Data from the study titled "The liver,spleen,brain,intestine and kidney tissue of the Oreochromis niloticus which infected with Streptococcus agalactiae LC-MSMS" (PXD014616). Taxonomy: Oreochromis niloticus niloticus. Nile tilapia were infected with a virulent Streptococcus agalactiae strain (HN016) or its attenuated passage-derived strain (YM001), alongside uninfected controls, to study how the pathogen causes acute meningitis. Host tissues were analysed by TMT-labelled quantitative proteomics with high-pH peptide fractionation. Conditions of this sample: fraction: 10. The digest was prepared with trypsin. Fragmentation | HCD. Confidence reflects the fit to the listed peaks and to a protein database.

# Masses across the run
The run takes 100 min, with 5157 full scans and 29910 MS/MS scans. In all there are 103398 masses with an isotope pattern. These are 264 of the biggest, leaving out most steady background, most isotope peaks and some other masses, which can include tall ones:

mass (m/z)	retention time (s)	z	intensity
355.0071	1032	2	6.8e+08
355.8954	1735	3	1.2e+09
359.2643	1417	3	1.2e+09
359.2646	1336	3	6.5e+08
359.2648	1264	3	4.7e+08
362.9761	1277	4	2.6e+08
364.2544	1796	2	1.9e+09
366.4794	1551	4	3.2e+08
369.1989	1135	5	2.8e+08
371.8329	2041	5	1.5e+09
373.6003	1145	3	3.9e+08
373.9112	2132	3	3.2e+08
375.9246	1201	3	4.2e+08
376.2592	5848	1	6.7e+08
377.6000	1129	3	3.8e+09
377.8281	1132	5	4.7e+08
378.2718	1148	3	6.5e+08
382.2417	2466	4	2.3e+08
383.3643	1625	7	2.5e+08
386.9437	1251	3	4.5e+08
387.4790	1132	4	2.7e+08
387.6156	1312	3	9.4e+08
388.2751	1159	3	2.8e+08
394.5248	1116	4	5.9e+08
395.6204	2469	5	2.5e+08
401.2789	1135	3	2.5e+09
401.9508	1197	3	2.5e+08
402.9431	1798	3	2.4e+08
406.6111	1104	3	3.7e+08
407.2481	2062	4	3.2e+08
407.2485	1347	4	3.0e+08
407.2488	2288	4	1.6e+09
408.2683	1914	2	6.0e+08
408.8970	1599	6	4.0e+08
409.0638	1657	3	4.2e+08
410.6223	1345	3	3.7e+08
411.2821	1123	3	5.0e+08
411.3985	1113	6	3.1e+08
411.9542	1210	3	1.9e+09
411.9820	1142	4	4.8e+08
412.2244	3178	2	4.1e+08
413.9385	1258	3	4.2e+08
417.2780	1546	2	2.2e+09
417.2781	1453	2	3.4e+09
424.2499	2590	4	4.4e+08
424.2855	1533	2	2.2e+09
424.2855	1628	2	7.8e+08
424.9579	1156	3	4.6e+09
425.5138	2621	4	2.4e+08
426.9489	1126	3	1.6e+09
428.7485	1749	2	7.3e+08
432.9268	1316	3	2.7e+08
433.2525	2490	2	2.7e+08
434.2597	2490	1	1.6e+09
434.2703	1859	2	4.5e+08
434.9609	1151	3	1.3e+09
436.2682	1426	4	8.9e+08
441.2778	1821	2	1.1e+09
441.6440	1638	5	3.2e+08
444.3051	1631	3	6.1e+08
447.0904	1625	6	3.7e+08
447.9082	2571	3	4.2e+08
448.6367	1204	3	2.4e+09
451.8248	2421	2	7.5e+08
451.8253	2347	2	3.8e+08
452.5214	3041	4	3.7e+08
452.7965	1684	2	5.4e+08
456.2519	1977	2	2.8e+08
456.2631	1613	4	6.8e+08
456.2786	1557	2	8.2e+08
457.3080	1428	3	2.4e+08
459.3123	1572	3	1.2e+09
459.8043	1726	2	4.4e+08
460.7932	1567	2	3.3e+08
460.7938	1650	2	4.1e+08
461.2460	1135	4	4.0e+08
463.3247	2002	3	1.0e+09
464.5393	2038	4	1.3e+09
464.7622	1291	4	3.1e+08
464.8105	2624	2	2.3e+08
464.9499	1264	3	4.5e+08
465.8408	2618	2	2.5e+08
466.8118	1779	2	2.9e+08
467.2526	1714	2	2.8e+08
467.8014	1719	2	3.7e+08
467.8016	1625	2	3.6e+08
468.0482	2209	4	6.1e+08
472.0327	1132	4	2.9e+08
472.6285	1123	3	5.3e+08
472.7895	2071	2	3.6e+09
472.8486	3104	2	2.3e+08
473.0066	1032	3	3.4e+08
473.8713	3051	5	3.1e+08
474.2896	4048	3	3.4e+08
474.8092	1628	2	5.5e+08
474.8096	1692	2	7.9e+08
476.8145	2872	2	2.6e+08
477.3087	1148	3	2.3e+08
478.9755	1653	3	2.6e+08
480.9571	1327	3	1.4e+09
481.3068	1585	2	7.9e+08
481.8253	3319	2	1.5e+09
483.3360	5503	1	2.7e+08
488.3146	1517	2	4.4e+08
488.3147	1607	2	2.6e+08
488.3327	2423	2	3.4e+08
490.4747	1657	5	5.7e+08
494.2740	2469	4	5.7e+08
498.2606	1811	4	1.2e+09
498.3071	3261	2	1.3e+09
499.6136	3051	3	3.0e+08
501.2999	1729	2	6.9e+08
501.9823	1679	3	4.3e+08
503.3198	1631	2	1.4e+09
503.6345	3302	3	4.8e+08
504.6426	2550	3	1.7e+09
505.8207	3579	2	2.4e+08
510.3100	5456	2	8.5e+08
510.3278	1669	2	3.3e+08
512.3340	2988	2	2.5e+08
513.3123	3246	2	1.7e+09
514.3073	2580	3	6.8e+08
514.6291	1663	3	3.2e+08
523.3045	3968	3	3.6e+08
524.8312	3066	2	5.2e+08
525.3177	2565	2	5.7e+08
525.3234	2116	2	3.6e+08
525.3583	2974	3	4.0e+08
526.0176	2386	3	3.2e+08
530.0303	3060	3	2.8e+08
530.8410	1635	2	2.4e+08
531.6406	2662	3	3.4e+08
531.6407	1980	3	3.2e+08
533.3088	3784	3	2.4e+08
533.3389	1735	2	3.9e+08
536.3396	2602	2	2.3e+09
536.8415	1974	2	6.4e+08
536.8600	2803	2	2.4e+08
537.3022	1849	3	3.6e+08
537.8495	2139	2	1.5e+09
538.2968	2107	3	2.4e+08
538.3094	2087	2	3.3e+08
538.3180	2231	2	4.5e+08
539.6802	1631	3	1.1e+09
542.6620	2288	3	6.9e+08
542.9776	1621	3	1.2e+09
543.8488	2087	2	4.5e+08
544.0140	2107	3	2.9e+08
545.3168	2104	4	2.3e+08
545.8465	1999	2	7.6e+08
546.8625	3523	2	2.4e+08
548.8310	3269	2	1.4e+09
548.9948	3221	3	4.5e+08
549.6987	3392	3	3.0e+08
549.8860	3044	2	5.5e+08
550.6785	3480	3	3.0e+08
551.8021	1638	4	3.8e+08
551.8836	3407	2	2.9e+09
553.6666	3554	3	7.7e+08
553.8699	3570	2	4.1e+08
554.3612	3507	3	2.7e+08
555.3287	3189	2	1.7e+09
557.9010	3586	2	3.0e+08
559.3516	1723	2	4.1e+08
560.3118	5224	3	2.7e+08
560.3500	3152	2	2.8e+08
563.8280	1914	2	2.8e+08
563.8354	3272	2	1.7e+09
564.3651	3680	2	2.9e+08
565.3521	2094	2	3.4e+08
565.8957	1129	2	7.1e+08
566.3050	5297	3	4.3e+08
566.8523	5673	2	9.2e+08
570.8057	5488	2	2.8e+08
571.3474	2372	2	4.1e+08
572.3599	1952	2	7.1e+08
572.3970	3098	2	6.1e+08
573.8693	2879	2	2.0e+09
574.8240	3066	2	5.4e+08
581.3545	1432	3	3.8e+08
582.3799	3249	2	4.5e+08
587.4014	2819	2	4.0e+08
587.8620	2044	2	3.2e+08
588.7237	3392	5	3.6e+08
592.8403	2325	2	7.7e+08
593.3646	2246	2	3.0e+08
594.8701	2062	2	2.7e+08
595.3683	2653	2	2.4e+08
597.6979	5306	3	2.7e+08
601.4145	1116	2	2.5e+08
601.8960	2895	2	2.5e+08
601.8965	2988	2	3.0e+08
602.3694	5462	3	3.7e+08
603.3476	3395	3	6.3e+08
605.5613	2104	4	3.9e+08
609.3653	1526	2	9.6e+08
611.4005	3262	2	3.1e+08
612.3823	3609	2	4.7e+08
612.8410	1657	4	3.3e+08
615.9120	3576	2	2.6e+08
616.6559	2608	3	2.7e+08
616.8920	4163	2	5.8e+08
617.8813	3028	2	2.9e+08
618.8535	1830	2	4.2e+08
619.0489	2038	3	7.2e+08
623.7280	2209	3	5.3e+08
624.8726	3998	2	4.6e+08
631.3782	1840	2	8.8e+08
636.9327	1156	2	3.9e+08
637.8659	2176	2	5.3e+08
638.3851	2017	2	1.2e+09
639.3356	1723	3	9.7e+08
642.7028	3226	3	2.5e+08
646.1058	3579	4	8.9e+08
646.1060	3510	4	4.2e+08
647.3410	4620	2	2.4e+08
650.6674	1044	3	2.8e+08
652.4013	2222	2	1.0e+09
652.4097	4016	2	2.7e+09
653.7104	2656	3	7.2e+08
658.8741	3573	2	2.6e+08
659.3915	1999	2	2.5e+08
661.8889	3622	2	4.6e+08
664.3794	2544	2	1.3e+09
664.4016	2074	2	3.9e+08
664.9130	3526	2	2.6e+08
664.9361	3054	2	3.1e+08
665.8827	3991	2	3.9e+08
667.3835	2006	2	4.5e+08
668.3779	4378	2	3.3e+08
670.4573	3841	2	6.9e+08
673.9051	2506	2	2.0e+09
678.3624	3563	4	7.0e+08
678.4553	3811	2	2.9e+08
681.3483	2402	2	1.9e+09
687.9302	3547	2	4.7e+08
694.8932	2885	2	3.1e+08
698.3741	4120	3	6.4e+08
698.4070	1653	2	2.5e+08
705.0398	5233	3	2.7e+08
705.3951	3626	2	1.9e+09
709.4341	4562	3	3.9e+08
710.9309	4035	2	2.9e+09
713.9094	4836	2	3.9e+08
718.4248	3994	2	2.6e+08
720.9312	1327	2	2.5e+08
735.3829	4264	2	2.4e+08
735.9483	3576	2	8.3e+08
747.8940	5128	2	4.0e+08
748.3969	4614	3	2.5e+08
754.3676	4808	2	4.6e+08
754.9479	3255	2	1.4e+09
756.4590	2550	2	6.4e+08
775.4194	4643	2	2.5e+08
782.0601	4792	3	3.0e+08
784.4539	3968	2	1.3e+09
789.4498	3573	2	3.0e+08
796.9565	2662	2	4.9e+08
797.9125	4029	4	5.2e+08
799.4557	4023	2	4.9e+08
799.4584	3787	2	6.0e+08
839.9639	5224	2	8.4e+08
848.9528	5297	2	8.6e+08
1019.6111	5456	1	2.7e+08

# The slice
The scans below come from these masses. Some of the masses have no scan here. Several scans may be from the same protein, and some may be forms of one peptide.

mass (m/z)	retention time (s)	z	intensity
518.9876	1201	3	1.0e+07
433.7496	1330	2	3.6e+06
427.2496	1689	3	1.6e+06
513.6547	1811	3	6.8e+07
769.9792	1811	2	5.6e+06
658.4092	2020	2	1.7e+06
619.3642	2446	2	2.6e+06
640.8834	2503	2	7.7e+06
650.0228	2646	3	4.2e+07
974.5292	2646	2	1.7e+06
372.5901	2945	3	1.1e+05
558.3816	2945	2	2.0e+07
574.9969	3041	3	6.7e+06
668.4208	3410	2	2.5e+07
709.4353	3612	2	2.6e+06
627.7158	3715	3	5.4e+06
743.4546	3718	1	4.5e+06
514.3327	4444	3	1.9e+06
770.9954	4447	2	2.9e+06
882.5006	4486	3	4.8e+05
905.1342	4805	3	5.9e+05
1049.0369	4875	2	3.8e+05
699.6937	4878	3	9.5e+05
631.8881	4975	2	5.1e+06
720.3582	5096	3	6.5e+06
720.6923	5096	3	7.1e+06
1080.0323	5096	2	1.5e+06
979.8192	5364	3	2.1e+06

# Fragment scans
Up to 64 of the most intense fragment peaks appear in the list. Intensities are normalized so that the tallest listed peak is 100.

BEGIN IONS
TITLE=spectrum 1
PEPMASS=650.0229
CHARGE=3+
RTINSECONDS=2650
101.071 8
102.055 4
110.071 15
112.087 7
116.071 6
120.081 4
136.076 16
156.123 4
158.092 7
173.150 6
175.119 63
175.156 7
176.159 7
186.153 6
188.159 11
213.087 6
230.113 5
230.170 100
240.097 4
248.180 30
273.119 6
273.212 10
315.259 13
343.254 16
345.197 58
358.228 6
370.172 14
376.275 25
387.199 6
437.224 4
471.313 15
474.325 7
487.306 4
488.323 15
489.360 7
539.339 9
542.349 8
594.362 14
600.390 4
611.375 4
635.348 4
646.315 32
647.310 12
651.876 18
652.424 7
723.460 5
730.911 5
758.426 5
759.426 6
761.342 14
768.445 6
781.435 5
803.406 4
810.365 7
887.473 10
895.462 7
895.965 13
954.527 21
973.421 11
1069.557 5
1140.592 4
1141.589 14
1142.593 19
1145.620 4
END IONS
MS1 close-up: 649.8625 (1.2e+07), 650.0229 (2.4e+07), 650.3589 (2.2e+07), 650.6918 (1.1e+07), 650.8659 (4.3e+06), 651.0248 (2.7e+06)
Assignments: 101.071 = immonium Q; 112.087 = immonium R-17; 120.081 = immonium F; 158.092 = y1-17; 175.119 = y1; 230.170 = intact tag; 273.119 = y2-17; 315.259 = a1; 343.254 = b1; 370.172 = y3-17; 387.199 = y3; 471.313 = b2; 488.323 = b4^2+; 594.362 = b6^2+; 646.315 = y6; 651.876 = b7^2+; 730.911 = b9^2+; 761.342 = y7; 781.435 = b10^2+; 803.406 = y12^2+; 887.473 = b12^2+; 973.421 = y9
Best hit: (+229.16)-IQFK(+229.16)PDDGTTPDR, high, 99%
From: Far upstream element (FUSE) binding protein 1 (FUBP1, I3KPU6)

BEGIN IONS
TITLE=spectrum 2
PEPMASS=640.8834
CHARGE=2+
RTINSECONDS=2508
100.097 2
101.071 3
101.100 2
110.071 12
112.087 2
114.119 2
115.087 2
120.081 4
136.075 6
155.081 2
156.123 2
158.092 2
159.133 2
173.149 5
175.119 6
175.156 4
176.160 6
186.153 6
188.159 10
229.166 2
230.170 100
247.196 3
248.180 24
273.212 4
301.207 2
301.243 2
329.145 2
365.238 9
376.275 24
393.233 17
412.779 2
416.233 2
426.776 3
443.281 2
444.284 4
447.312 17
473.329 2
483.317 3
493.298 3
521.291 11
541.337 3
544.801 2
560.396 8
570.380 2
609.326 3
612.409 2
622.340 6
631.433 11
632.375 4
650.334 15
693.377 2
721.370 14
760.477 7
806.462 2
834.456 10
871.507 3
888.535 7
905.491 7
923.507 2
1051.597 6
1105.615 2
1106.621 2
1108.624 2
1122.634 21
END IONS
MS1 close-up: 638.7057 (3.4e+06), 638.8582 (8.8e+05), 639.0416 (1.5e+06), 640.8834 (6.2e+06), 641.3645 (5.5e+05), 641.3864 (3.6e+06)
Assignments: 101.071 = immonium Q; 136.075 = immonium Y; 230.170 = intact tag; 329.145 = QEA internal; 365.238 = a1; 376.275 = y1; 393.233 = b1; 447.312 = y2; 493.298 = a2; 521.291 = b2; 560.396 = y3; 622.340 = a3; 631.433 = y4; 632.375 = p-17^2+; 650.334 = b3; 693.377 = a4; 721.370 = b4; 760.477 = y5; 806.462 = a5; 834.456 = b5; 871.507 = y6-17; 888.535 = y6; 905.491 = b6
Best hit: (+229.16)-YQEALAK(+229.16), high, 99%
From: Superoxide dismutase [Mn], mitochondrial (SOD2, I3K6D5)

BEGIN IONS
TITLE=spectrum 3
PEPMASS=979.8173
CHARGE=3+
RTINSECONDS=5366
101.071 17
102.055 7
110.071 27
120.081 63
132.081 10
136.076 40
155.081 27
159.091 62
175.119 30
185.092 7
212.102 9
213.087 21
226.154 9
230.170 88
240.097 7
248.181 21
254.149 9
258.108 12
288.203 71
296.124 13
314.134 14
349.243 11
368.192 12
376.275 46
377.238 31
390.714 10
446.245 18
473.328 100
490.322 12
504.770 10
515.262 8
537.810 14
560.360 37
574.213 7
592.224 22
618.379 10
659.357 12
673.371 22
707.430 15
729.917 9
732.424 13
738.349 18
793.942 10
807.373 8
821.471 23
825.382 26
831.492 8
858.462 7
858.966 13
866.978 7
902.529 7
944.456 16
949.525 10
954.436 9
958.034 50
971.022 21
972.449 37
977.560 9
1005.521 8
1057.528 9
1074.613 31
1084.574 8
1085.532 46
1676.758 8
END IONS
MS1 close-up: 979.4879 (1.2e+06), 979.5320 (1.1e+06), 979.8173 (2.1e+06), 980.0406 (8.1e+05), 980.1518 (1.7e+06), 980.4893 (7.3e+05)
Assignments: 102.055 = immonium E; 120.081 = immonium F; 136.076 = immonium Y; 155.081 = PG internal; 159.091 = immonium W; 185.092 = SP internal; 213.087 = PD internal; 230.170 = intact tag; 254.149 = PGV internal; 296.124 = PDT-18 internal; 314.134 = PDT internal; 368.192 = PGVN internal; 376.275 = y1; 446.245 = b2; 473.328 = y2; 515.262 = PGVNF internal; 537.810 = y8^2+; 560.360 = y3; 592.224 = PDTYD internal; 707.430 = y4; 738.349 = b4; 807.373 = b5-18; 821.471 = y5; 825.382 = b5; 902.529 = y6-18; 944.456 = a6; 954.436 = b6-18; 972.449 = b6; 977.560 = y7; 1074.613 = y8; 1085.532 = b7; 1676.758 = b12
Best hit: (+229.16)-TDYESFLPDTYDWPGVNFSPK(+229.16) as its M+1 isotope, high, 99%
From: Malic enzyme (ME2, A0A669BWC1)

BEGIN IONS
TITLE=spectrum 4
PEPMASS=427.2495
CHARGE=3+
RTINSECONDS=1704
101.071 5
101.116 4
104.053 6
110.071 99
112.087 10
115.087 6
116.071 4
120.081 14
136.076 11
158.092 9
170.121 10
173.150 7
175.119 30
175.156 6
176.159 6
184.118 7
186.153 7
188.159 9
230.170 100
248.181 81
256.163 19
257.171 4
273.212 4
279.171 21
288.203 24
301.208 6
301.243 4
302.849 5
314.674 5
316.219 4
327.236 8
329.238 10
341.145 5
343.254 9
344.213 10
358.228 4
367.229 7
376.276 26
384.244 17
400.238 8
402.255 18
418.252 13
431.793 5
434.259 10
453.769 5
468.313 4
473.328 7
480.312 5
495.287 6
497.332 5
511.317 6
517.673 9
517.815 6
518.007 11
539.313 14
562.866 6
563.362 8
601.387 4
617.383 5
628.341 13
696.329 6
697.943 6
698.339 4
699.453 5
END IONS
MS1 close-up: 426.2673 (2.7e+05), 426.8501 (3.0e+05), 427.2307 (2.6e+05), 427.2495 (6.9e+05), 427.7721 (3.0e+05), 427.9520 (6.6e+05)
Assignments: 101.071 = immonium Q; 110.071 = immonium H; 112.087 = immonium R-17; 158.092 = y1-17; 175.119 = y1; 230.170 = intact tag; 273.212 = a1; 288.203 = y2; 301.208 = b1; 314.674 = y5^2+; 341.145 = PQD internal; 384.244 = b2-18; 402.255 = b2; 511.317 = a3; 539.313 = b3; 628.341 = y5
Best hit: (+229.16)-ATHLPQDLR, medium, 75%
From: Atypical kinase COQ8A, mitochondrial (COQ8A, A0A669BNE6), if the peptide is right

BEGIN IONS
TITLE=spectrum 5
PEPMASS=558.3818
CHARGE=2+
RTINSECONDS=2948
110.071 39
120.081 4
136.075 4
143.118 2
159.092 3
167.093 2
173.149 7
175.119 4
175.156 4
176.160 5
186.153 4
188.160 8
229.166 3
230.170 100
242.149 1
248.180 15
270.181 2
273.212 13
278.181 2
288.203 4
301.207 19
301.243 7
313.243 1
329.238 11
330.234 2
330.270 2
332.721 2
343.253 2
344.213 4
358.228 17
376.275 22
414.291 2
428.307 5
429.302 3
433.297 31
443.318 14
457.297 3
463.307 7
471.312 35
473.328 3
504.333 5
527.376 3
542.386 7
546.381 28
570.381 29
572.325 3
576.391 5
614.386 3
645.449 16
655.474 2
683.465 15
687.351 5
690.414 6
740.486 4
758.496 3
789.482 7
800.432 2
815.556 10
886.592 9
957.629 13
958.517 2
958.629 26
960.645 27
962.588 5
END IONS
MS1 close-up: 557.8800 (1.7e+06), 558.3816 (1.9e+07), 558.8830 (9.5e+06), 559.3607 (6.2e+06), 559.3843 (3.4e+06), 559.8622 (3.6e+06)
Assignments: 230.170 = intact tag; 270.181 = GLV internal; 273.212 = a1; 301.207 = b1; 330.234 = a2; 358.228 = b2; 376.275 = y1; 433.297 = y2; 443.318 = a3; 471.312 = b3; 542.386 = a4; 546.381 = y3; 570.381 = b4; 645.449 = y4; 655.474 = a5; 683.465 = b5; 740.486 = b6; 815.556 = y6
Best hit: (+229.16)-AGLVIGK(+229.16), fairly high, 85%
From: Far upstream element (FUSE) binding protein 1 (FUBP1, I3KPU6)

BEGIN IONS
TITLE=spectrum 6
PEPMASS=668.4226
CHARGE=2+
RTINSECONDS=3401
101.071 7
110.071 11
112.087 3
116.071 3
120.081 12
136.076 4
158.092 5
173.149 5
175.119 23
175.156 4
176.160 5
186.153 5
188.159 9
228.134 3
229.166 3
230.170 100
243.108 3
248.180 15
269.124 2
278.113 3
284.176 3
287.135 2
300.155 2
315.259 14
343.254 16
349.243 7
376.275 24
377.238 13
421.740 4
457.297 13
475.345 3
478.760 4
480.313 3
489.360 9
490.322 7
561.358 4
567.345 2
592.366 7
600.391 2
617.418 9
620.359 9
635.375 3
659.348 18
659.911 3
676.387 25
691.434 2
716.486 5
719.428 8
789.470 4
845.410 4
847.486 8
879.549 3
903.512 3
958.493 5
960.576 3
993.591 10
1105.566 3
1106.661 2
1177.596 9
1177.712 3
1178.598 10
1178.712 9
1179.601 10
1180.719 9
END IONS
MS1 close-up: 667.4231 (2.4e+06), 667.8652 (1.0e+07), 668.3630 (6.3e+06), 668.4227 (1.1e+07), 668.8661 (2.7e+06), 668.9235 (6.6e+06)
Assignments: 101.071 = immonium Q; 136.076 = immonium Y; 230.170 = intact tag; 315.259 = a1; 343.254 = b1; 376.275 = y1; 457.297 = b2; 489.360 = y2; 592.366 = a3; 600.391 = y3-17; 617.418 = y3; 620.359 = b3; 659.911 = p-17^2+; 691.434 = a4; 716.486 = y4; 719.428 = b4; 847.486 = b5; 879.549 = y5; 960.576 = b6; 993.591 = y6
Best hit: (+229.16)-INYVQLK(+229.16), high, 99%
From: Twinfilin-1 (TWF1, I3JQ43)
Likely co-fragmented peptide: (+229.16)-FLADINQER (2+), giving 175.119 = y1; 490.322 = b2; 561.358 = b3; 659.348 = y5; 676.387 = b4; 789.470 = b5; 845.410 = y7; 903.512 = b6; 958.493 = y8

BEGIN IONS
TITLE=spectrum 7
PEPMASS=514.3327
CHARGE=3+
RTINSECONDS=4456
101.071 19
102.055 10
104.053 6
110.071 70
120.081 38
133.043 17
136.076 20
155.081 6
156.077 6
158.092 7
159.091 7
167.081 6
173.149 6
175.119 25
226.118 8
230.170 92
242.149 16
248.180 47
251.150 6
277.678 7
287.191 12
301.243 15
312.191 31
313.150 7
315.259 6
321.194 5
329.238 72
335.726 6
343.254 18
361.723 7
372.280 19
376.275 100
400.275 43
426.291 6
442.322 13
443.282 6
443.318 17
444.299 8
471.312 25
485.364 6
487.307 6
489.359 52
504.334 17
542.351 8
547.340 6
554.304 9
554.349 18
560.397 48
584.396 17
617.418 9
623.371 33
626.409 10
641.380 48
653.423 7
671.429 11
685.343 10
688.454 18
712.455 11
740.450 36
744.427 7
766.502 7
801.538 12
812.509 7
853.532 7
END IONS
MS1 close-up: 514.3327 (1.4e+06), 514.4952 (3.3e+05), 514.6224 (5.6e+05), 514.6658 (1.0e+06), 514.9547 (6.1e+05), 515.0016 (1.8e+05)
Assignments: 101.071 = immonium Q; 230.170 = intact tag; 301.243 = a1; 313.150 = PQS internal; 329.238 = b1; 376.275 = y1; 426.291 = b2; 489.359 = y2; 554.349 = b3; 560.397 = y3; 623.371 = b4-18; 641.380 = b4; 671.429 = y4-17; 688.454 = y4; 712.455 = a5; 740.450 = b5; 801.538 = y5; 853.532 = b6
Best hit: (+229.16)-VPQSVLQALK(+229.16), high, 99%
From: 3'(2'),5'-bisphosphate nucleotidase 1 (BPNT1, A0A669DJ37)
Likely co-fragmented peptide: (+229.16)-LGALC(+57.02)LMLEHR (3+), giving 175.119 = y1; 400.275 = b2; 471.312 = b3; 554.304 = y4; 584.396 = b4; 685.343 = y5; 744.427 = b5

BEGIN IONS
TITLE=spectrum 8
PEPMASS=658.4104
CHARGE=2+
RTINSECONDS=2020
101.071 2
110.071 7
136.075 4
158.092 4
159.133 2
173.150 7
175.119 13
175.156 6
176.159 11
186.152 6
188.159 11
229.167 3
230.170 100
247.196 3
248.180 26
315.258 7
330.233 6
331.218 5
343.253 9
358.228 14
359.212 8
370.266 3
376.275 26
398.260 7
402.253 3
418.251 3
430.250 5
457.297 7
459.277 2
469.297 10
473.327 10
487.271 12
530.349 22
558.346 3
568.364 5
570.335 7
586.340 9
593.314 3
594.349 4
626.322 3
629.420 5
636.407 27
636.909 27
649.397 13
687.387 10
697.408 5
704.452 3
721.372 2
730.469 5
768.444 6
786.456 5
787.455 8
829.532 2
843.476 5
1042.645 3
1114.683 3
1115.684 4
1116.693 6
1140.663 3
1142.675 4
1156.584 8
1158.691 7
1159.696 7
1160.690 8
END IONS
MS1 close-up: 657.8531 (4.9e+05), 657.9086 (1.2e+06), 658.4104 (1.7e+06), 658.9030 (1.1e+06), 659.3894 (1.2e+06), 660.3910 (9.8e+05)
Assignments: 101.071 = immonium Q; 230.170 = intact tag; 330.233 = a1; 358.228 = b1; 376.275 = y1; 473.327 = y2; 530.349 = a3; 558.346 = b3; 649.397 = p-18^2+; 687.387 = b4
Best hit: (+229.16)-QLSERPK(+229.16), fairly high, 95%
From: WD repeat domain 93 (wdr93, A0A669E5U5)

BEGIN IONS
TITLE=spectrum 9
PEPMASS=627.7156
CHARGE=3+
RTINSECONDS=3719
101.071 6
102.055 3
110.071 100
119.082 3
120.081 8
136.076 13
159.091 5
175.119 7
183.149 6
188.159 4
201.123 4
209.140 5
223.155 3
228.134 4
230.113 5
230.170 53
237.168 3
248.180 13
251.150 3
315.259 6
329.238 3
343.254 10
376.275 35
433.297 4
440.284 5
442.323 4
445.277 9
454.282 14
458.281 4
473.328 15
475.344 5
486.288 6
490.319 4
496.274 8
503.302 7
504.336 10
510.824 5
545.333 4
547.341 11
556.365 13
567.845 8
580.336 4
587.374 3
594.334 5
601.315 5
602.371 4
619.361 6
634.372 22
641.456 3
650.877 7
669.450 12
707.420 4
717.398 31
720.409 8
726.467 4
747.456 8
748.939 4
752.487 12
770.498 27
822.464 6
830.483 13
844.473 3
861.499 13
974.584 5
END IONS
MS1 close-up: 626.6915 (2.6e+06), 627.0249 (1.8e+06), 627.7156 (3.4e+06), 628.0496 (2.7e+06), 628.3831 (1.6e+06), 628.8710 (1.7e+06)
Assignments: 110.071 = immonium H; 201.123 = LS internal; 223.155 = HL-28 internal; 228.134 = NL internal; 230.170 = intact tag; 251.150 = HL internal; 315.259 = a1; 343.254 = b1; 376.275 = y1; 442.323 = b2; 445.277 = b6-18^2+; 454.282 = b6^2+; 490.319 = y2; 510.824 = b7^2+; 547.341 = y3; 556.365 = b3; 567.845 = b8^2+; 634.372 = y4; 641.456 = a4; 669.450 = b4; 720.409 = y11^2+; 747.456 = y5; 752.487 = b5-18; 770.498 = b5; 844.473 = y6-17; 861.499 = y6; 974.584 = y7
Best hit: (+229.16)-LVNLTHLNLSGNK(+229.16), high, 99%
From: Acidic leucine-rich nuclear phosphoprotein 32 family member (LOC100696835, I3K0I0)

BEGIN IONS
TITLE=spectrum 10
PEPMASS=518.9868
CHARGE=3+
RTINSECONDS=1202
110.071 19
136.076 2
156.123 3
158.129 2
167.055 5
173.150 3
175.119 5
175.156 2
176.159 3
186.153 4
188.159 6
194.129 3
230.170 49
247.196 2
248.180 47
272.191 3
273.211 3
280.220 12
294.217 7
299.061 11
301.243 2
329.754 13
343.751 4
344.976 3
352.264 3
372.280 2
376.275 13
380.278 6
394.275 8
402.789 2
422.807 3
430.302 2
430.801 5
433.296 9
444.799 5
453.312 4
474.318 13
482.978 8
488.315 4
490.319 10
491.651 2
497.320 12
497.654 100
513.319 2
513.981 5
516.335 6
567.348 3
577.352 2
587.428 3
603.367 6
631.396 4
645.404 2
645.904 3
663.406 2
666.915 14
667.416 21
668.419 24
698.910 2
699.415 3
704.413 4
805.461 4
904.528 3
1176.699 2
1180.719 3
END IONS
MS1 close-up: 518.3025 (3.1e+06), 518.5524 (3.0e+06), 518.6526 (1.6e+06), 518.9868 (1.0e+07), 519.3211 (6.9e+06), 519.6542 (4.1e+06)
Assignments: 230.170 = intact tag; 294.217 = b1^2+; 343.751 = b2^2+; 376.275 = y1; 394.275 = b3^2+; 433.296 = y2; 444.799 = b4^2+; 488.315 = b5^2+; 497.654 = p-64^3+; 516.335 = y3-64; 587.428 = b1; 603.367 = y4-64; 704.413 = y5-64; 805.461 = y6-64; 904.528 = y7-64
Best hit: (+229.16)-K(+229.16)VTTSM(+15.99)GK(+229.16), fairly high, 90%
From: 60S ribosomal protein L27 (RPL27, I3JTN7)

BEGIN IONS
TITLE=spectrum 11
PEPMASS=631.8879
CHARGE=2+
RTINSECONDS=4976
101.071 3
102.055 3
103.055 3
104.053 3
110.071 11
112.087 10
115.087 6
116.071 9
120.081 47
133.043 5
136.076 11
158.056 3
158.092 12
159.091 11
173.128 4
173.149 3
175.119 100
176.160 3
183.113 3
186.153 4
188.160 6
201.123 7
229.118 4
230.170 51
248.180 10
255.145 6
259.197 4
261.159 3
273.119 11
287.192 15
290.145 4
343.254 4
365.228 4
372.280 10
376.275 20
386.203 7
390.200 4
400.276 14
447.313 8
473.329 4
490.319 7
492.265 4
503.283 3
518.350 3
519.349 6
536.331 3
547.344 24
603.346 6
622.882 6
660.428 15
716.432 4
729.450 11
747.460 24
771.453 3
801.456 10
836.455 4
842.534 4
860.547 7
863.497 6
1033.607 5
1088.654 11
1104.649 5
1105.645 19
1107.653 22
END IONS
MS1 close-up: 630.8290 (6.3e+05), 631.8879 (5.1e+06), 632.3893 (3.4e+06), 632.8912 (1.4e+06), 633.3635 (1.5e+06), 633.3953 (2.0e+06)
Assignments: 112.087 = immonium R-17; 120.081 = immonium F; 158.092 = y1-17; 173.128 = IS-28 internal; 175.119 = y1; 183.113 = IS-18 internal; 201.123 = IS internal; 229.118 = LD internal; 230.170 = intact tag; 259.197 = a1; 261.159 = LF internal; 273.119 = y2-17; 287.192 = b1; 290.145 = y2; 372.280 = a2; 386.203 = y3-17; 400.276 = b2; 519.349 = a3; 547.344 = b3; 603.346 = y5; 622.882 = p-18^2+; 660.428 = b4; 716.432 = y6; 729.450 = b5-18; 747.460 = b5; 842.534 = b6-18; 860.547 = b6; 863.497 = y7; 1088.654 = b8
Best hit: (+229.16)-GLFISILDR, high, 99%
From: Malic enzyme (ME2, A0A669BWC1)

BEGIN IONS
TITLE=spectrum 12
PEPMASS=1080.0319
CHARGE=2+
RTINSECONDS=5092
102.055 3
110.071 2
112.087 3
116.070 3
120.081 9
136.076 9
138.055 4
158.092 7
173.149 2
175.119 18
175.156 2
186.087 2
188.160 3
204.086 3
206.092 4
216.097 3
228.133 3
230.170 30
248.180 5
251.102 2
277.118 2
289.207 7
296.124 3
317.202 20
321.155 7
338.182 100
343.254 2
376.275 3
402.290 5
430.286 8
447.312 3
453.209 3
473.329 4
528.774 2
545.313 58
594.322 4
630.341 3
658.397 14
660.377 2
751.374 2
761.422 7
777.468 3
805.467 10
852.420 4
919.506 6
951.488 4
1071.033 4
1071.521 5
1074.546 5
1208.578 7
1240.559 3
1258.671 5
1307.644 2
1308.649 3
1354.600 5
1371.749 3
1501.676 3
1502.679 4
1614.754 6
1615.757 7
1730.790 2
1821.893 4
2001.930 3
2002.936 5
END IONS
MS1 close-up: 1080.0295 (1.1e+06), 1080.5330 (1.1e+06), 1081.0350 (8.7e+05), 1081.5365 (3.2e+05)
Assignments: 102.055 = immonium E; 112.087 = immonium R-17; 120.081 = immonium F; 136.076 = immonium Y; 158.092 = y1-17; 175.119 = y1; 216.097 = TN internal; 228.133 = NL internal; 230.170 = intact tag; 289.207 = a1; 317.202 = b1; 321.155 = y2-17; 338.182 = y2; 402.290 = a2; 430.286 = b2; 453.209 = y3; 545.313 = b3; 658.397 = b4; 751.374 = y6; 777.468 = a5; 805.467 = b5; 852.420 = y7; 919.506 = b6; 951.488 = y8; 1071.033 = p-18^2+; 1071.521 = p-17^2+; 1208.578 = b8; 1240.559 = y10; 1307.644 = b9; 1308.649 = b9 isotope; 1354.600 = y11; 1501.676 = y12; 1502.679 = y12 isotope; 1614.754 = y13; 1615.757 = y13 isotope; 1821.893 = b14
Best hit: (+229.16)-SLDLFNC(+57.02)EVTNLADYR, high, 99%
From: Acidic leucine-rich nuclear phosphoprotein 32 family member (LOC100696835, I3K0I0)

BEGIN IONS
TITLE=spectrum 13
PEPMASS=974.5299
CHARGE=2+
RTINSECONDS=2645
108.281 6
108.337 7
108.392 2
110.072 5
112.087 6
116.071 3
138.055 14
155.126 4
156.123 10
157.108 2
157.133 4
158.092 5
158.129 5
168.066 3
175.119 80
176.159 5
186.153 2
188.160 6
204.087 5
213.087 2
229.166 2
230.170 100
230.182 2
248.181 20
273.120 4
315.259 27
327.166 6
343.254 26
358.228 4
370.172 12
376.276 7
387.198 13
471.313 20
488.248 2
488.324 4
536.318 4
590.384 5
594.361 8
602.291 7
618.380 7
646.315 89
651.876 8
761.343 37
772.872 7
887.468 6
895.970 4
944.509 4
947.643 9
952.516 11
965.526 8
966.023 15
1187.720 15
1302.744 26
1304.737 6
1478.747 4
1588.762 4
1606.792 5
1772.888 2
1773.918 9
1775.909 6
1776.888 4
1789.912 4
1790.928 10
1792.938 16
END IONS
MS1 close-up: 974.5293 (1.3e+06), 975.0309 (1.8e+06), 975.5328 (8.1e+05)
Same neutral mass as scan 1, in a different charge state and at about the same time. The peaks in common include that scan's b2, b6^2+, b7^2+, b12^2+, y1, y3, y6 and y7.
Assignments: 112.087 = immonium R-17; 157.108 = y1-18; 158.092 = y1-17; 175.119 = y1; 213.087 = PD internal; 230.170 = intact tag; 273.120 = y2-17; 315.259 = a1; 343.254 = b1; 370.172 = y3-17; 387.198 = y3; 471.313 = b2; 488.248 = y4; 590.384 = a3; 594.361 = b6^2+; 618.380 = b3; 646.315 = y6; 651.876 = b7^2+; 761.343 = y7; 887.468 = b12^2+; 965.526 = p-18^2+; 966.023 = p-17^2+; 1187.720 = b6; 1302.744 = b7
Best hit: (+229.16)-IQFK(+229.16)PDDGTTPDR, high, 99%
From: Far upstream element (FUSE) binding protein 1 (FUBP1, I3KPU6)

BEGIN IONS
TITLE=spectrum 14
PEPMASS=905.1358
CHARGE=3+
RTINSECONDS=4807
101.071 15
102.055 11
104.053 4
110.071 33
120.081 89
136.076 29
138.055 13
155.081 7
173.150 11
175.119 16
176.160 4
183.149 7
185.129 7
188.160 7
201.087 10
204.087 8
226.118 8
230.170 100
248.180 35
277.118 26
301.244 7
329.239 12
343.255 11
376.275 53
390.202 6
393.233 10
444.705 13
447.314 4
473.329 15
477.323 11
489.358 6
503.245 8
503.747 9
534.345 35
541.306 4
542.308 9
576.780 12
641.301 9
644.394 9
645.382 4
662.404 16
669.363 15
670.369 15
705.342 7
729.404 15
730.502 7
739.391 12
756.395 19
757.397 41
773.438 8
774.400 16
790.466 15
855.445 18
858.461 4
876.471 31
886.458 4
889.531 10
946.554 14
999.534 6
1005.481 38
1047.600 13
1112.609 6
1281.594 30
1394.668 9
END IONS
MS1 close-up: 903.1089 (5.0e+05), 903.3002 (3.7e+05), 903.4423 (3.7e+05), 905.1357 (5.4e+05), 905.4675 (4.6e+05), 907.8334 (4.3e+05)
Assignments: 101.071 = immonium Q; 102.055 = immonium E; 120.081 = immonium F; 230.170 = intact tag; 376.275 = y1; 390.202 = FEI internal; 477.323 = y2; 534.345 = y3; 644.394 = y4-18; 645.382 = y4-17; 662.404 = y4; 705.342 = b4; 773.438 = y5-17; 790.466 = y5; 889.531 = y6; 946.554 = y7; 1005.481 = b8; 1047.600 = y8; 1281.594 = b10; 1394.668 = b11
Best hit: (+229.16)-WSSDGSGVFEIAEATGVQQGTK(+229.16) as its M+1 isotope, high, 99%
From: Heat shock protein 75 kDa, mitochondrial (TRAP1, A0A669D3Z9)

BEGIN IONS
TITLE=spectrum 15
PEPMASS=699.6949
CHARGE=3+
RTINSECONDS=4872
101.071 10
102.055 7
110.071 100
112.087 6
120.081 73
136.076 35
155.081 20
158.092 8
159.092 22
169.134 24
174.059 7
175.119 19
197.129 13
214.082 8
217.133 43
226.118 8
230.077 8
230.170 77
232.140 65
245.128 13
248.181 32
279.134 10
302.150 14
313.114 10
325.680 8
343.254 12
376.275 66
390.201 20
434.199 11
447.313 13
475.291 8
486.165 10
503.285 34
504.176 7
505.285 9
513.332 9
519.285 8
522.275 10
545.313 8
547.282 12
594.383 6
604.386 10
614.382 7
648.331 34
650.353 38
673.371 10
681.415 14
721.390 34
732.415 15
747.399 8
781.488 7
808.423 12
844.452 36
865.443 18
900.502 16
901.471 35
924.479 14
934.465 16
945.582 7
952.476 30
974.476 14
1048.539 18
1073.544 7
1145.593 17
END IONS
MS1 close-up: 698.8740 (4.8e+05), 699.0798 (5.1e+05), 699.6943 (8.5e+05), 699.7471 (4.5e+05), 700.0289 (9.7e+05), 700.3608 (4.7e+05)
Assignments: 112.087 = immonium R-17; 120.081 = immonium F; 155.081 = GP internal; 158.092 = y1-17; 169.134 = PV-28 internal; 175.119 = y1; 197.129 = PV internal; 217.133 = PF-28 internal; 230.170 = intact tag; 232.140 = y2; 245.128 = PF internal; 302.150 = PFG internal; 390.201 = b1; 434.199 = y4; 475.291 = a2; 503.285 = b2; 547.282 = y5; 648.331 = y6; 650.353 = b3; 721.390 = b4; 747.399 = y7; 808.423 = b5; 844.452 = y8; 865.443 = b6; 901.471 = y9; 924.479 = a7; 934.465 = b7-18; 952.476 = b7; 1048.539 = y10; 1145.593 = y11
Best hit: (+229.16)-C(+57.02)LFASGSPFGPVTLSDGR, high, 99%
From: Malic enzyme (ME2, A0A669BWC1)

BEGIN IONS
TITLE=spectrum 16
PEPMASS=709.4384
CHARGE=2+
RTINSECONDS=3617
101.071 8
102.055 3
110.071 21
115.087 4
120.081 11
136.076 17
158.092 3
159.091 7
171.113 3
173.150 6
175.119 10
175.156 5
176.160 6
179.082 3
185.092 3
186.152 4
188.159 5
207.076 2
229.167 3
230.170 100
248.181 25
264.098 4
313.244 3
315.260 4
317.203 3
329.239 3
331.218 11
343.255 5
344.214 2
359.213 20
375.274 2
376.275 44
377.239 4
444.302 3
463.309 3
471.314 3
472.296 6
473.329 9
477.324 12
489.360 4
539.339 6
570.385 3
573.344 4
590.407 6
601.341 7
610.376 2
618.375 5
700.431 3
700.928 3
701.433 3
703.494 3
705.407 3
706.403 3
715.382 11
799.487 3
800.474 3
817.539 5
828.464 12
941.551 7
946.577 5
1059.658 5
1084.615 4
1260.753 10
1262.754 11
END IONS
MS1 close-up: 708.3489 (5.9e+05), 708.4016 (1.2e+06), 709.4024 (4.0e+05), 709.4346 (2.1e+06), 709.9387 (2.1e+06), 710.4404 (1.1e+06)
Assignments: 102.055 = immonium E; 230.170 = intact tag; 331.218 = a1; 359.213 = b1; 376.275 = y1; 444.302 = a2; 472.296 = b2; 477.324 = y2; 573.344 = a3; 590.407 = y3; 601.341 = b3; 700.431 = p-18^2+; 700.928 = p-17^2+; 701.433 = p-17^2+ isotope; 703.494 = y4; 715.382 = b4; 800.474 = a5; 817.539 = y5; 828.464 = b5; 941.551 = b6; 946.577 = y6; 1059.658 = y7
Best hit: (+229.16)-EIENLITK(+229.16), high, 99%
From: Dynamin N-terminal domain-containing protein (LOC102082057, A0A669CW27)

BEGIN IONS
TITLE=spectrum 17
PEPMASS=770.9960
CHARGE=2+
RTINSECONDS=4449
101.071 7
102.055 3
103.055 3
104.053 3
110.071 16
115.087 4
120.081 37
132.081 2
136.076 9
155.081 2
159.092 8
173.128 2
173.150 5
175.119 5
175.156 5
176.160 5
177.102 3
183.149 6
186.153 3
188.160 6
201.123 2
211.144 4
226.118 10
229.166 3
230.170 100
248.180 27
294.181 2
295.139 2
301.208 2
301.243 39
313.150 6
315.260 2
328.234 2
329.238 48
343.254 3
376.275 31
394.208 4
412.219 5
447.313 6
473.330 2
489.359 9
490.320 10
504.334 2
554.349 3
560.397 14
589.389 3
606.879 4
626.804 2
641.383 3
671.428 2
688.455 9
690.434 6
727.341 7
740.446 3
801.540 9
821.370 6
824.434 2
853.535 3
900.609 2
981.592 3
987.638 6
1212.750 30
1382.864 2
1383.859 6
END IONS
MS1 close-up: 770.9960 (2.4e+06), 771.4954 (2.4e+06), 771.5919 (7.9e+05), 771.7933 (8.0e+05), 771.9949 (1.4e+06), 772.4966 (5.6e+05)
Same neutral mass as scan 7, at another charge and at about the same time. The peaks in common include that scan's b4, b5, b6, y1, y2, y3, y4 and y5.
Assignments: 101.071 = immonium Q; 230.170 = intact tag; 295.139 = PQS-18 internal; 301.243 = a1; 313.150 = PQS internal; 329.238 = b1; 376.275 = y1; 412.219 = PQSV internal; 489.359 = y2; 554.349 = b3; 560.397 = y3; 606.879 = y9^2+; 641.383 = b4; 671.428 = y4-17; 688.455 = y4; 740.446 = b5; 801.540 = y5; 853.535 = b6; 900.609 = y6; 981.592 = b7; 987.638 = y7; 1212.750 = y9
Best hit: (+229.16)-VPQSVLQALK(+229.16), high, 99%
From: 3'(2'),5'-bisphosphate nucleotidase 1 (BPNT1, A0A669DJ37)

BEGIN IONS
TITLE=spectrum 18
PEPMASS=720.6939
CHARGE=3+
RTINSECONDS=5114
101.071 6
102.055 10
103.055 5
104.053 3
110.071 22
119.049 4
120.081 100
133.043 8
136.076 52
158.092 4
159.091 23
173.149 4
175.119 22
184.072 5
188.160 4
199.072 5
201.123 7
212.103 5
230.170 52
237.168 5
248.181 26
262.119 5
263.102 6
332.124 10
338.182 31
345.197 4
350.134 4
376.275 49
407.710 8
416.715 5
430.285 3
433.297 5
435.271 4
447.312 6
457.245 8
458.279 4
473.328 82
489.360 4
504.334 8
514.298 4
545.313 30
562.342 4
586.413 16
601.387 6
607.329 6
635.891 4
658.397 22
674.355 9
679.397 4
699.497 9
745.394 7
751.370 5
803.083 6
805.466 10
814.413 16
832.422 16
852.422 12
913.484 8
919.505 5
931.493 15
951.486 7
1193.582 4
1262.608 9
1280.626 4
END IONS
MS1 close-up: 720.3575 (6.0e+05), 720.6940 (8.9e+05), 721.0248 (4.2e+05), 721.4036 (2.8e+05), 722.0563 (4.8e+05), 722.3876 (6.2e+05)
Assignments: 102.055 = immonium E; 120.081 = immonium F; 133.043 = immonium C(cam); 136.076 = immonium Y; 158.092 = y1-17; 175.119 = y1; 230.170 = intact tag; 338.182 = y2; 350.134 = ADY internal; 430.285 = b2; 545.313 = b3; 658.397 = b4; 751.370 = y6; 805.466 = b5; 852.422 = y7; 919.505 = b6; 951.486 = y8
Best hit: (+229.16)-SLDLFNC(+57.02)EVTNLADYR as its M+1 isotope, high, 99%
From: Acidic leucine-rich nuclear phosphoprotein 32 family member (LOC100696835, I3K0I0)

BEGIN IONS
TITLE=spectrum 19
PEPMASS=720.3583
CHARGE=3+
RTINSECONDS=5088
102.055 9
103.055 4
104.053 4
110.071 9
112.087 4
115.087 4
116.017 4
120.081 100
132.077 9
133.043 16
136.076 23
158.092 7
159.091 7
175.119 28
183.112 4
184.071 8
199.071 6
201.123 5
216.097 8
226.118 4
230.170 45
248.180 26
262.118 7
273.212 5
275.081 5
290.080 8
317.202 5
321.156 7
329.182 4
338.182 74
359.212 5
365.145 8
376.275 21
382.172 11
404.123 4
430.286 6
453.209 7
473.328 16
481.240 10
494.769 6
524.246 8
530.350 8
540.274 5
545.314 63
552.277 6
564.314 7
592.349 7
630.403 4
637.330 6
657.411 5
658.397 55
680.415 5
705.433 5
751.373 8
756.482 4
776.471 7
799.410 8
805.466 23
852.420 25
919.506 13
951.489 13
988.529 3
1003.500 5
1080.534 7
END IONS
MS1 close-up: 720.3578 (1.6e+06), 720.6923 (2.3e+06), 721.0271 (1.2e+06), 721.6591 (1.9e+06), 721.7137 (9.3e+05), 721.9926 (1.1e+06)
Same neutral mass as scan 12, in a different charge state and at about the same time. Recurring here: that scan's b5, b6, y1, y2, y3, y6, y7 and y8.
Assignments: 102.055 = immonium E; 112.087 = immonium R-17; 120.081 = immonium F; 133.043 = immonium C(cam); 136.076 = immonium Y; 158.092 = y1-17; 175.119 = y1; 183.112 = VT-18 internal; 201.123 = VT internal; 216.097 = TN internal; 230.170 = intact tag; 262.118 = FN internal; 275.081 = NC(+57.02) internal; 290.080 = C(+57.02)E internal; 317.202 = b1; 321.156 = y2-17; 329.182 = TNL internal; 338.182 = y2; 404.123 = NC(+57.02)E internal; 430.286 = b2; 453.209 = y3; 524.246 = y4; 545.314 = b3; 630.403 = a4; 637.330 = y5; 658.397 = b4; 751.373 = y6; 805.466 = b5; 852.420 = y7; 919.506 = b6; 951.489 = y8; 1080.534 = y9
Best hit: (+229.16)-SLDLFNC(+57.02)EVTNLADYR, high, 99%
From: Acidic leucine-rich nuclear phosphoprotein 32 family member (LOC100696835, I3K0I0)

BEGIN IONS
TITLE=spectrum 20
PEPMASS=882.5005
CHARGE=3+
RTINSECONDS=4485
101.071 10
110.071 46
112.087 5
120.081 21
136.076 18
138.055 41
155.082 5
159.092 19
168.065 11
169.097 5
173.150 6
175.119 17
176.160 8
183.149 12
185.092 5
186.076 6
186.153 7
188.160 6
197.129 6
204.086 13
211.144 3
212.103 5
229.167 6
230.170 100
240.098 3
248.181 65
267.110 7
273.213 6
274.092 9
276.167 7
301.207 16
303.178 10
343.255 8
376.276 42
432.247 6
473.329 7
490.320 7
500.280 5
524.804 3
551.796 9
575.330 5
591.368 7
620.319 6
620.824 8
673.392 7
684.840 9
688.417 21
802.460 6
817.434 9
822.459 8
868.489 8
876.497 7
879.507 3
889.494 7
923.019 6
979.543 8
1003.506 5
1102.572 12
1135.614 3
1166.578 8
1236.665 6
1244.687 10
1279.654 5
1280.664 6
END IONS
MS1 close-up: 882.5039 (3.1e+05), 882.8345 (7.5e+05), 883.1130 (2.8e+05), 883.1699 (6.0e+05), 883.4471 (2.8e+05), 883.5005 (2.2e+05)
Assignments: 112.087 = immonium R-17; 120.081 = immonium F; 230.170 = intact tag; 273.213 = a1; 301.207 = b1; 376.276 = y1; 432.247 = b2; 490.320 = y2; 551.796 = b8^2+; 591.368 = y3; 688.417 = y4; 802.460 = y5; 822.459 = b13^2+; 876.497 = p-18^3+; 889.494 = y6; 979.543 = b16^2+; 1135.614 = b19^2+
Best hit: (+229.16)-AMGTLNERPIIFALSNPTNK(+229.16), high, 99%
From: Malic enzyme (ME2, A0A669BWC1)

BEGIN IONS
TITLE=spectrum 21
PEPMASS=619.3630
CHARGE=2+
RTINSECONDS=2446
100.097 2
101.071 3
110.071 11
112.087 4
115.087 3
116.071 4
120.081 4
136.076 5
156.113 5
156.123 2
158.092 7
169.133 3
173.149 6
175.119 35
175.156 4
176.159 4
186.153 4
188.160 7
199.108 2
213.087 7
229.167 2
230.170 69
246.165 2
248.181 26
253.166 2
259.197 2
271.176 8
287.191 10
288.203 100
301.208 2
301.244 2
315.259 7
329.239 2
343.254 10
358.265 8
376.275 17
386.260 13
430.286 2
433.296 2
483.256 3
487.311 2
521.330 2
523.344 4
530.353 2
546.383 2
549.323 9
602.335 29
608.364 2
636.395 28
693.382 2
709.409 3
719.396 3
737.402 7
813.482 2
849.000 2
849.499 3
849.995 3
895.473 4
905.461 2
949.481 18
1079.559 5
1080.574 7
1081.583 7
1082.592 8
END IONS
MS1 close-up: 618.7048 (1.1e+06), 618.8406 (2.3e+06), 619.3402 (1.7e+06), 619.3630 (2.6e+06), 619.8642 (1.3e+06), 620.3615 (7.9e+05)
Assignments: -
Best hit: no reliable match

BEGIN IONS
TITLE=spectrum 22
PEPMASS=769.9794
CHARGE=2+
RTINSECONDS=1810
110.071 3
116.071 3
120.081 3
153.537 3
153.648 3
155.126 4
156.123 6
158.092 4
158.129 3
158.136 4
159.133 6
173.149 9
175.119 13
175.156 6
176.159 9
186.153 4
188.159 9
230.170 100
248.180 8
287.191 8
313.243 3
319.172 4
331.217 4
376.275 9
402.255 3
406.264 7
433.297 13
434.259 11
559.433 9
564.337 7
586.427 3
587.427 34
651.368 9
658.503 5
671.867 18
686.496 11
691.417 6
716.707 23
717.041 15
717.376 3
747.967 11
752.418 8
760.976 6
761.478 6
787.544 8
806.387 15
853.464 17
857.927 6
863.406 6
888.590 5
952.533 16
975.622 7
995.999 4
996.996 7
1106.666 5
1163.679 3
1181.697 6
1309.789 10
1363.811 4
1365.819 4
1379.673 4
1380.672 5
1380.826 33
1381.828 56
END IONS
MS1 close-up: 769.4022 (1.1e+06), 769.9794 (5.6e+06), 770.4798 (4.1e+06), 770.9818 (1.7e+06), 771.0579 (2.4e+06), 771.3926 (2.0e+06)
Compared with scan 10, the neutral mass is about 15.99 Da lighter. Recurring here: that scan's b1, y1 and y2.
Assignments: 230.170 = intact tag; 376.275 = y1; 433.297 = y2; 559.433 = a1; 564.337 = y3; 587.427 = b1; 651.368 = y4; 658.503 = a2; 686.496 = b2; 752.418 = y5; 760.976 = p-18^2+; 761.478 = p-18^2+ isotope; 787.544 = b3; 853.464 = y6; 888.590 = b4; 952.533 = y7; 975.622 = b5; 1106.666 = b6; 1163.679 = b7
Best hit: (+229.16)-K(+229.16)VTTSMGK(+229.16), high, 99%
From: 60S ribosomal protein L27 (RPL27, I3JTN7)

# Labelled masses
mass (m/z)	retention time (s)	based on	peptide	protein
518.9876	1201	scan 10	(+229.16)-K(+229.16)VTTSM(+15.99)GK(+229.16)	RPL27
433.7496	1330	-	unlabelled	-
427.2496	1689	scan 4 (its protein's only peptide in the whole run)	(+229.16)-ATHLPQDLR (uncertain)	COQ8A, if the peptide is right (rests on one peptide)
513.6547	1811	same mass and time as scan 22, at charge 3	(+229.16)-K(+229.16)VTTSMGK(+229.16)	RPL27
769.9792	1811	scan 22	(+229.16)-K(+229.16)VTTSMGK(+229.16)	RPL27
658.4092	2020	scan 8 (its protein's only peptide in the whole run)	(+229.16)-QLSERPK(+229.16)	wdr93 (rests on one peptide)
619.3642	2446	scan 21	unlabelled	-
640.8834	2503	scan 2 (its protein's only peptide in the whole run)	(+229.16)-YQEALAK(+229.16)	SOD2 (rests on one peptide)
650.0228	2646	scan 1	(+229.16)-IQFK(+229.16)PDDGTTPDR	FUBP1
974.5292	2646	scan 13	(+229.16)-IQFK(+229.16)PDDGTTPDR	FUBP1
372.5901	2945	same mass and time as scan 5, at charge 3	(+229.16)-AGLVIGK(+229.16)	FUBP1
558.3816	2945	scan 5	(+229.16)-AGLVIGK(+229.16)	FUBP1
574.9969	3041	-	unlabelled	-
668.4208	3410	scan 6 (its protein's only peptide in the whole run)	(+229.16)-INYVQLK(+229.16)	TWF1 (rests on one peptide)
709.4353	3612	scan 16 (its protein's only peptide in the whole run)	(+229.16)-EIENLITK(+229.16)	Dynamin N-terminal domain-containing protein (A0A669CW27) (rests on one peptide)
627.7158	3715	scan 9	(+229.16)-LVNLTHLNLSGNK(+229.16)	Acidic leucine-rich nuclear phosphoprotein 32 family member (I3K0I0)
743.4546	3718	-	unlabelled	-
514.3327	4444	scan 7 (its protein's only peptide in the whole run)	(+229.16)-VPQSVLQALK(+229.16)	BPNT1 (rests on one peptide)
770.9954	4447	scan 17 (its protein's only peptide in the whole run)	(+229.16)-VPQSVLQALK(+229.16)	BPNT1 (rests on one peptide)
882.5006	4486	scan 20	(+229.16)-AMGTLNERPIIFALSNPTNK(+229.16)	ME2
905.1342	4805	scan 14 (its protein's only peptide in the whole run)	(+229.16)-WSSDGSGVFEIAEATGVQQGTK(+229.16) as its M+1 isotope	TRAP1 (rests on one peptide)
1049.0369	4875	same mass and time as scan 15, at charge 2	(+229.16)-C(+57.02)LFASGSPFGPVTLSDGR	ME2
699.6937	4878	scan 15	(+229.16)-C(+57.02)LFASGSPFGPVTLSDGR	ME2
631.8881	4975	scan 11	(+229.16)-GLFISILDR	ME2
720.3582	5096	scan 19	(+229.16)-SLDLFNC(+57.02)EVTNLADYR	Acidic leucine-rich nuclear phosphoprotein 32 family member (I3K0I0)
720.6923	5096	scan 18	(+229.16)-SLDLFNC(+57.02)EVTNLADYR as its M+1 isotope	Acidic leucine-rich nuclear phosphoprotein 32 family member (I3K0I0)
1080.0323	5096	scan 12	(+229.16)-SLDLFNC(+57.02)EVTNLADYR	Acidic leucine-rich nuclear phosphoprotein 32 family member (I3K0I0)
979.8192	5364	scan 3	(+229.16)-TDYESFLPDTYDWPGVNFSPK(+229.16) as its M+1 isotope	ME2

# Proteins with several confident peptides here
- Scans 1, 5 and 13: 2 peptides of Far upstream element (FUSE) binding protein 1 (FUBP1, I3KPU6). These scans cover residues 184-190 and 294-306 of its 671 residues.
- Scans 3, 11, 15 and 20: 4 peptides of Malic enzyme (ME2, A0A669BWC1). These scans cover residues 142-150, 415-434, 450-467 and 569-589 of its 591 residues.
- Scans 9, 12, 18 and 19: 2 peptides of Acidic leucine-rich nuclear phosphoprotein 32 family member (LOC100696835, I3K0I0). These scans cover residues 87-99 and 117-132 of its 250 residues.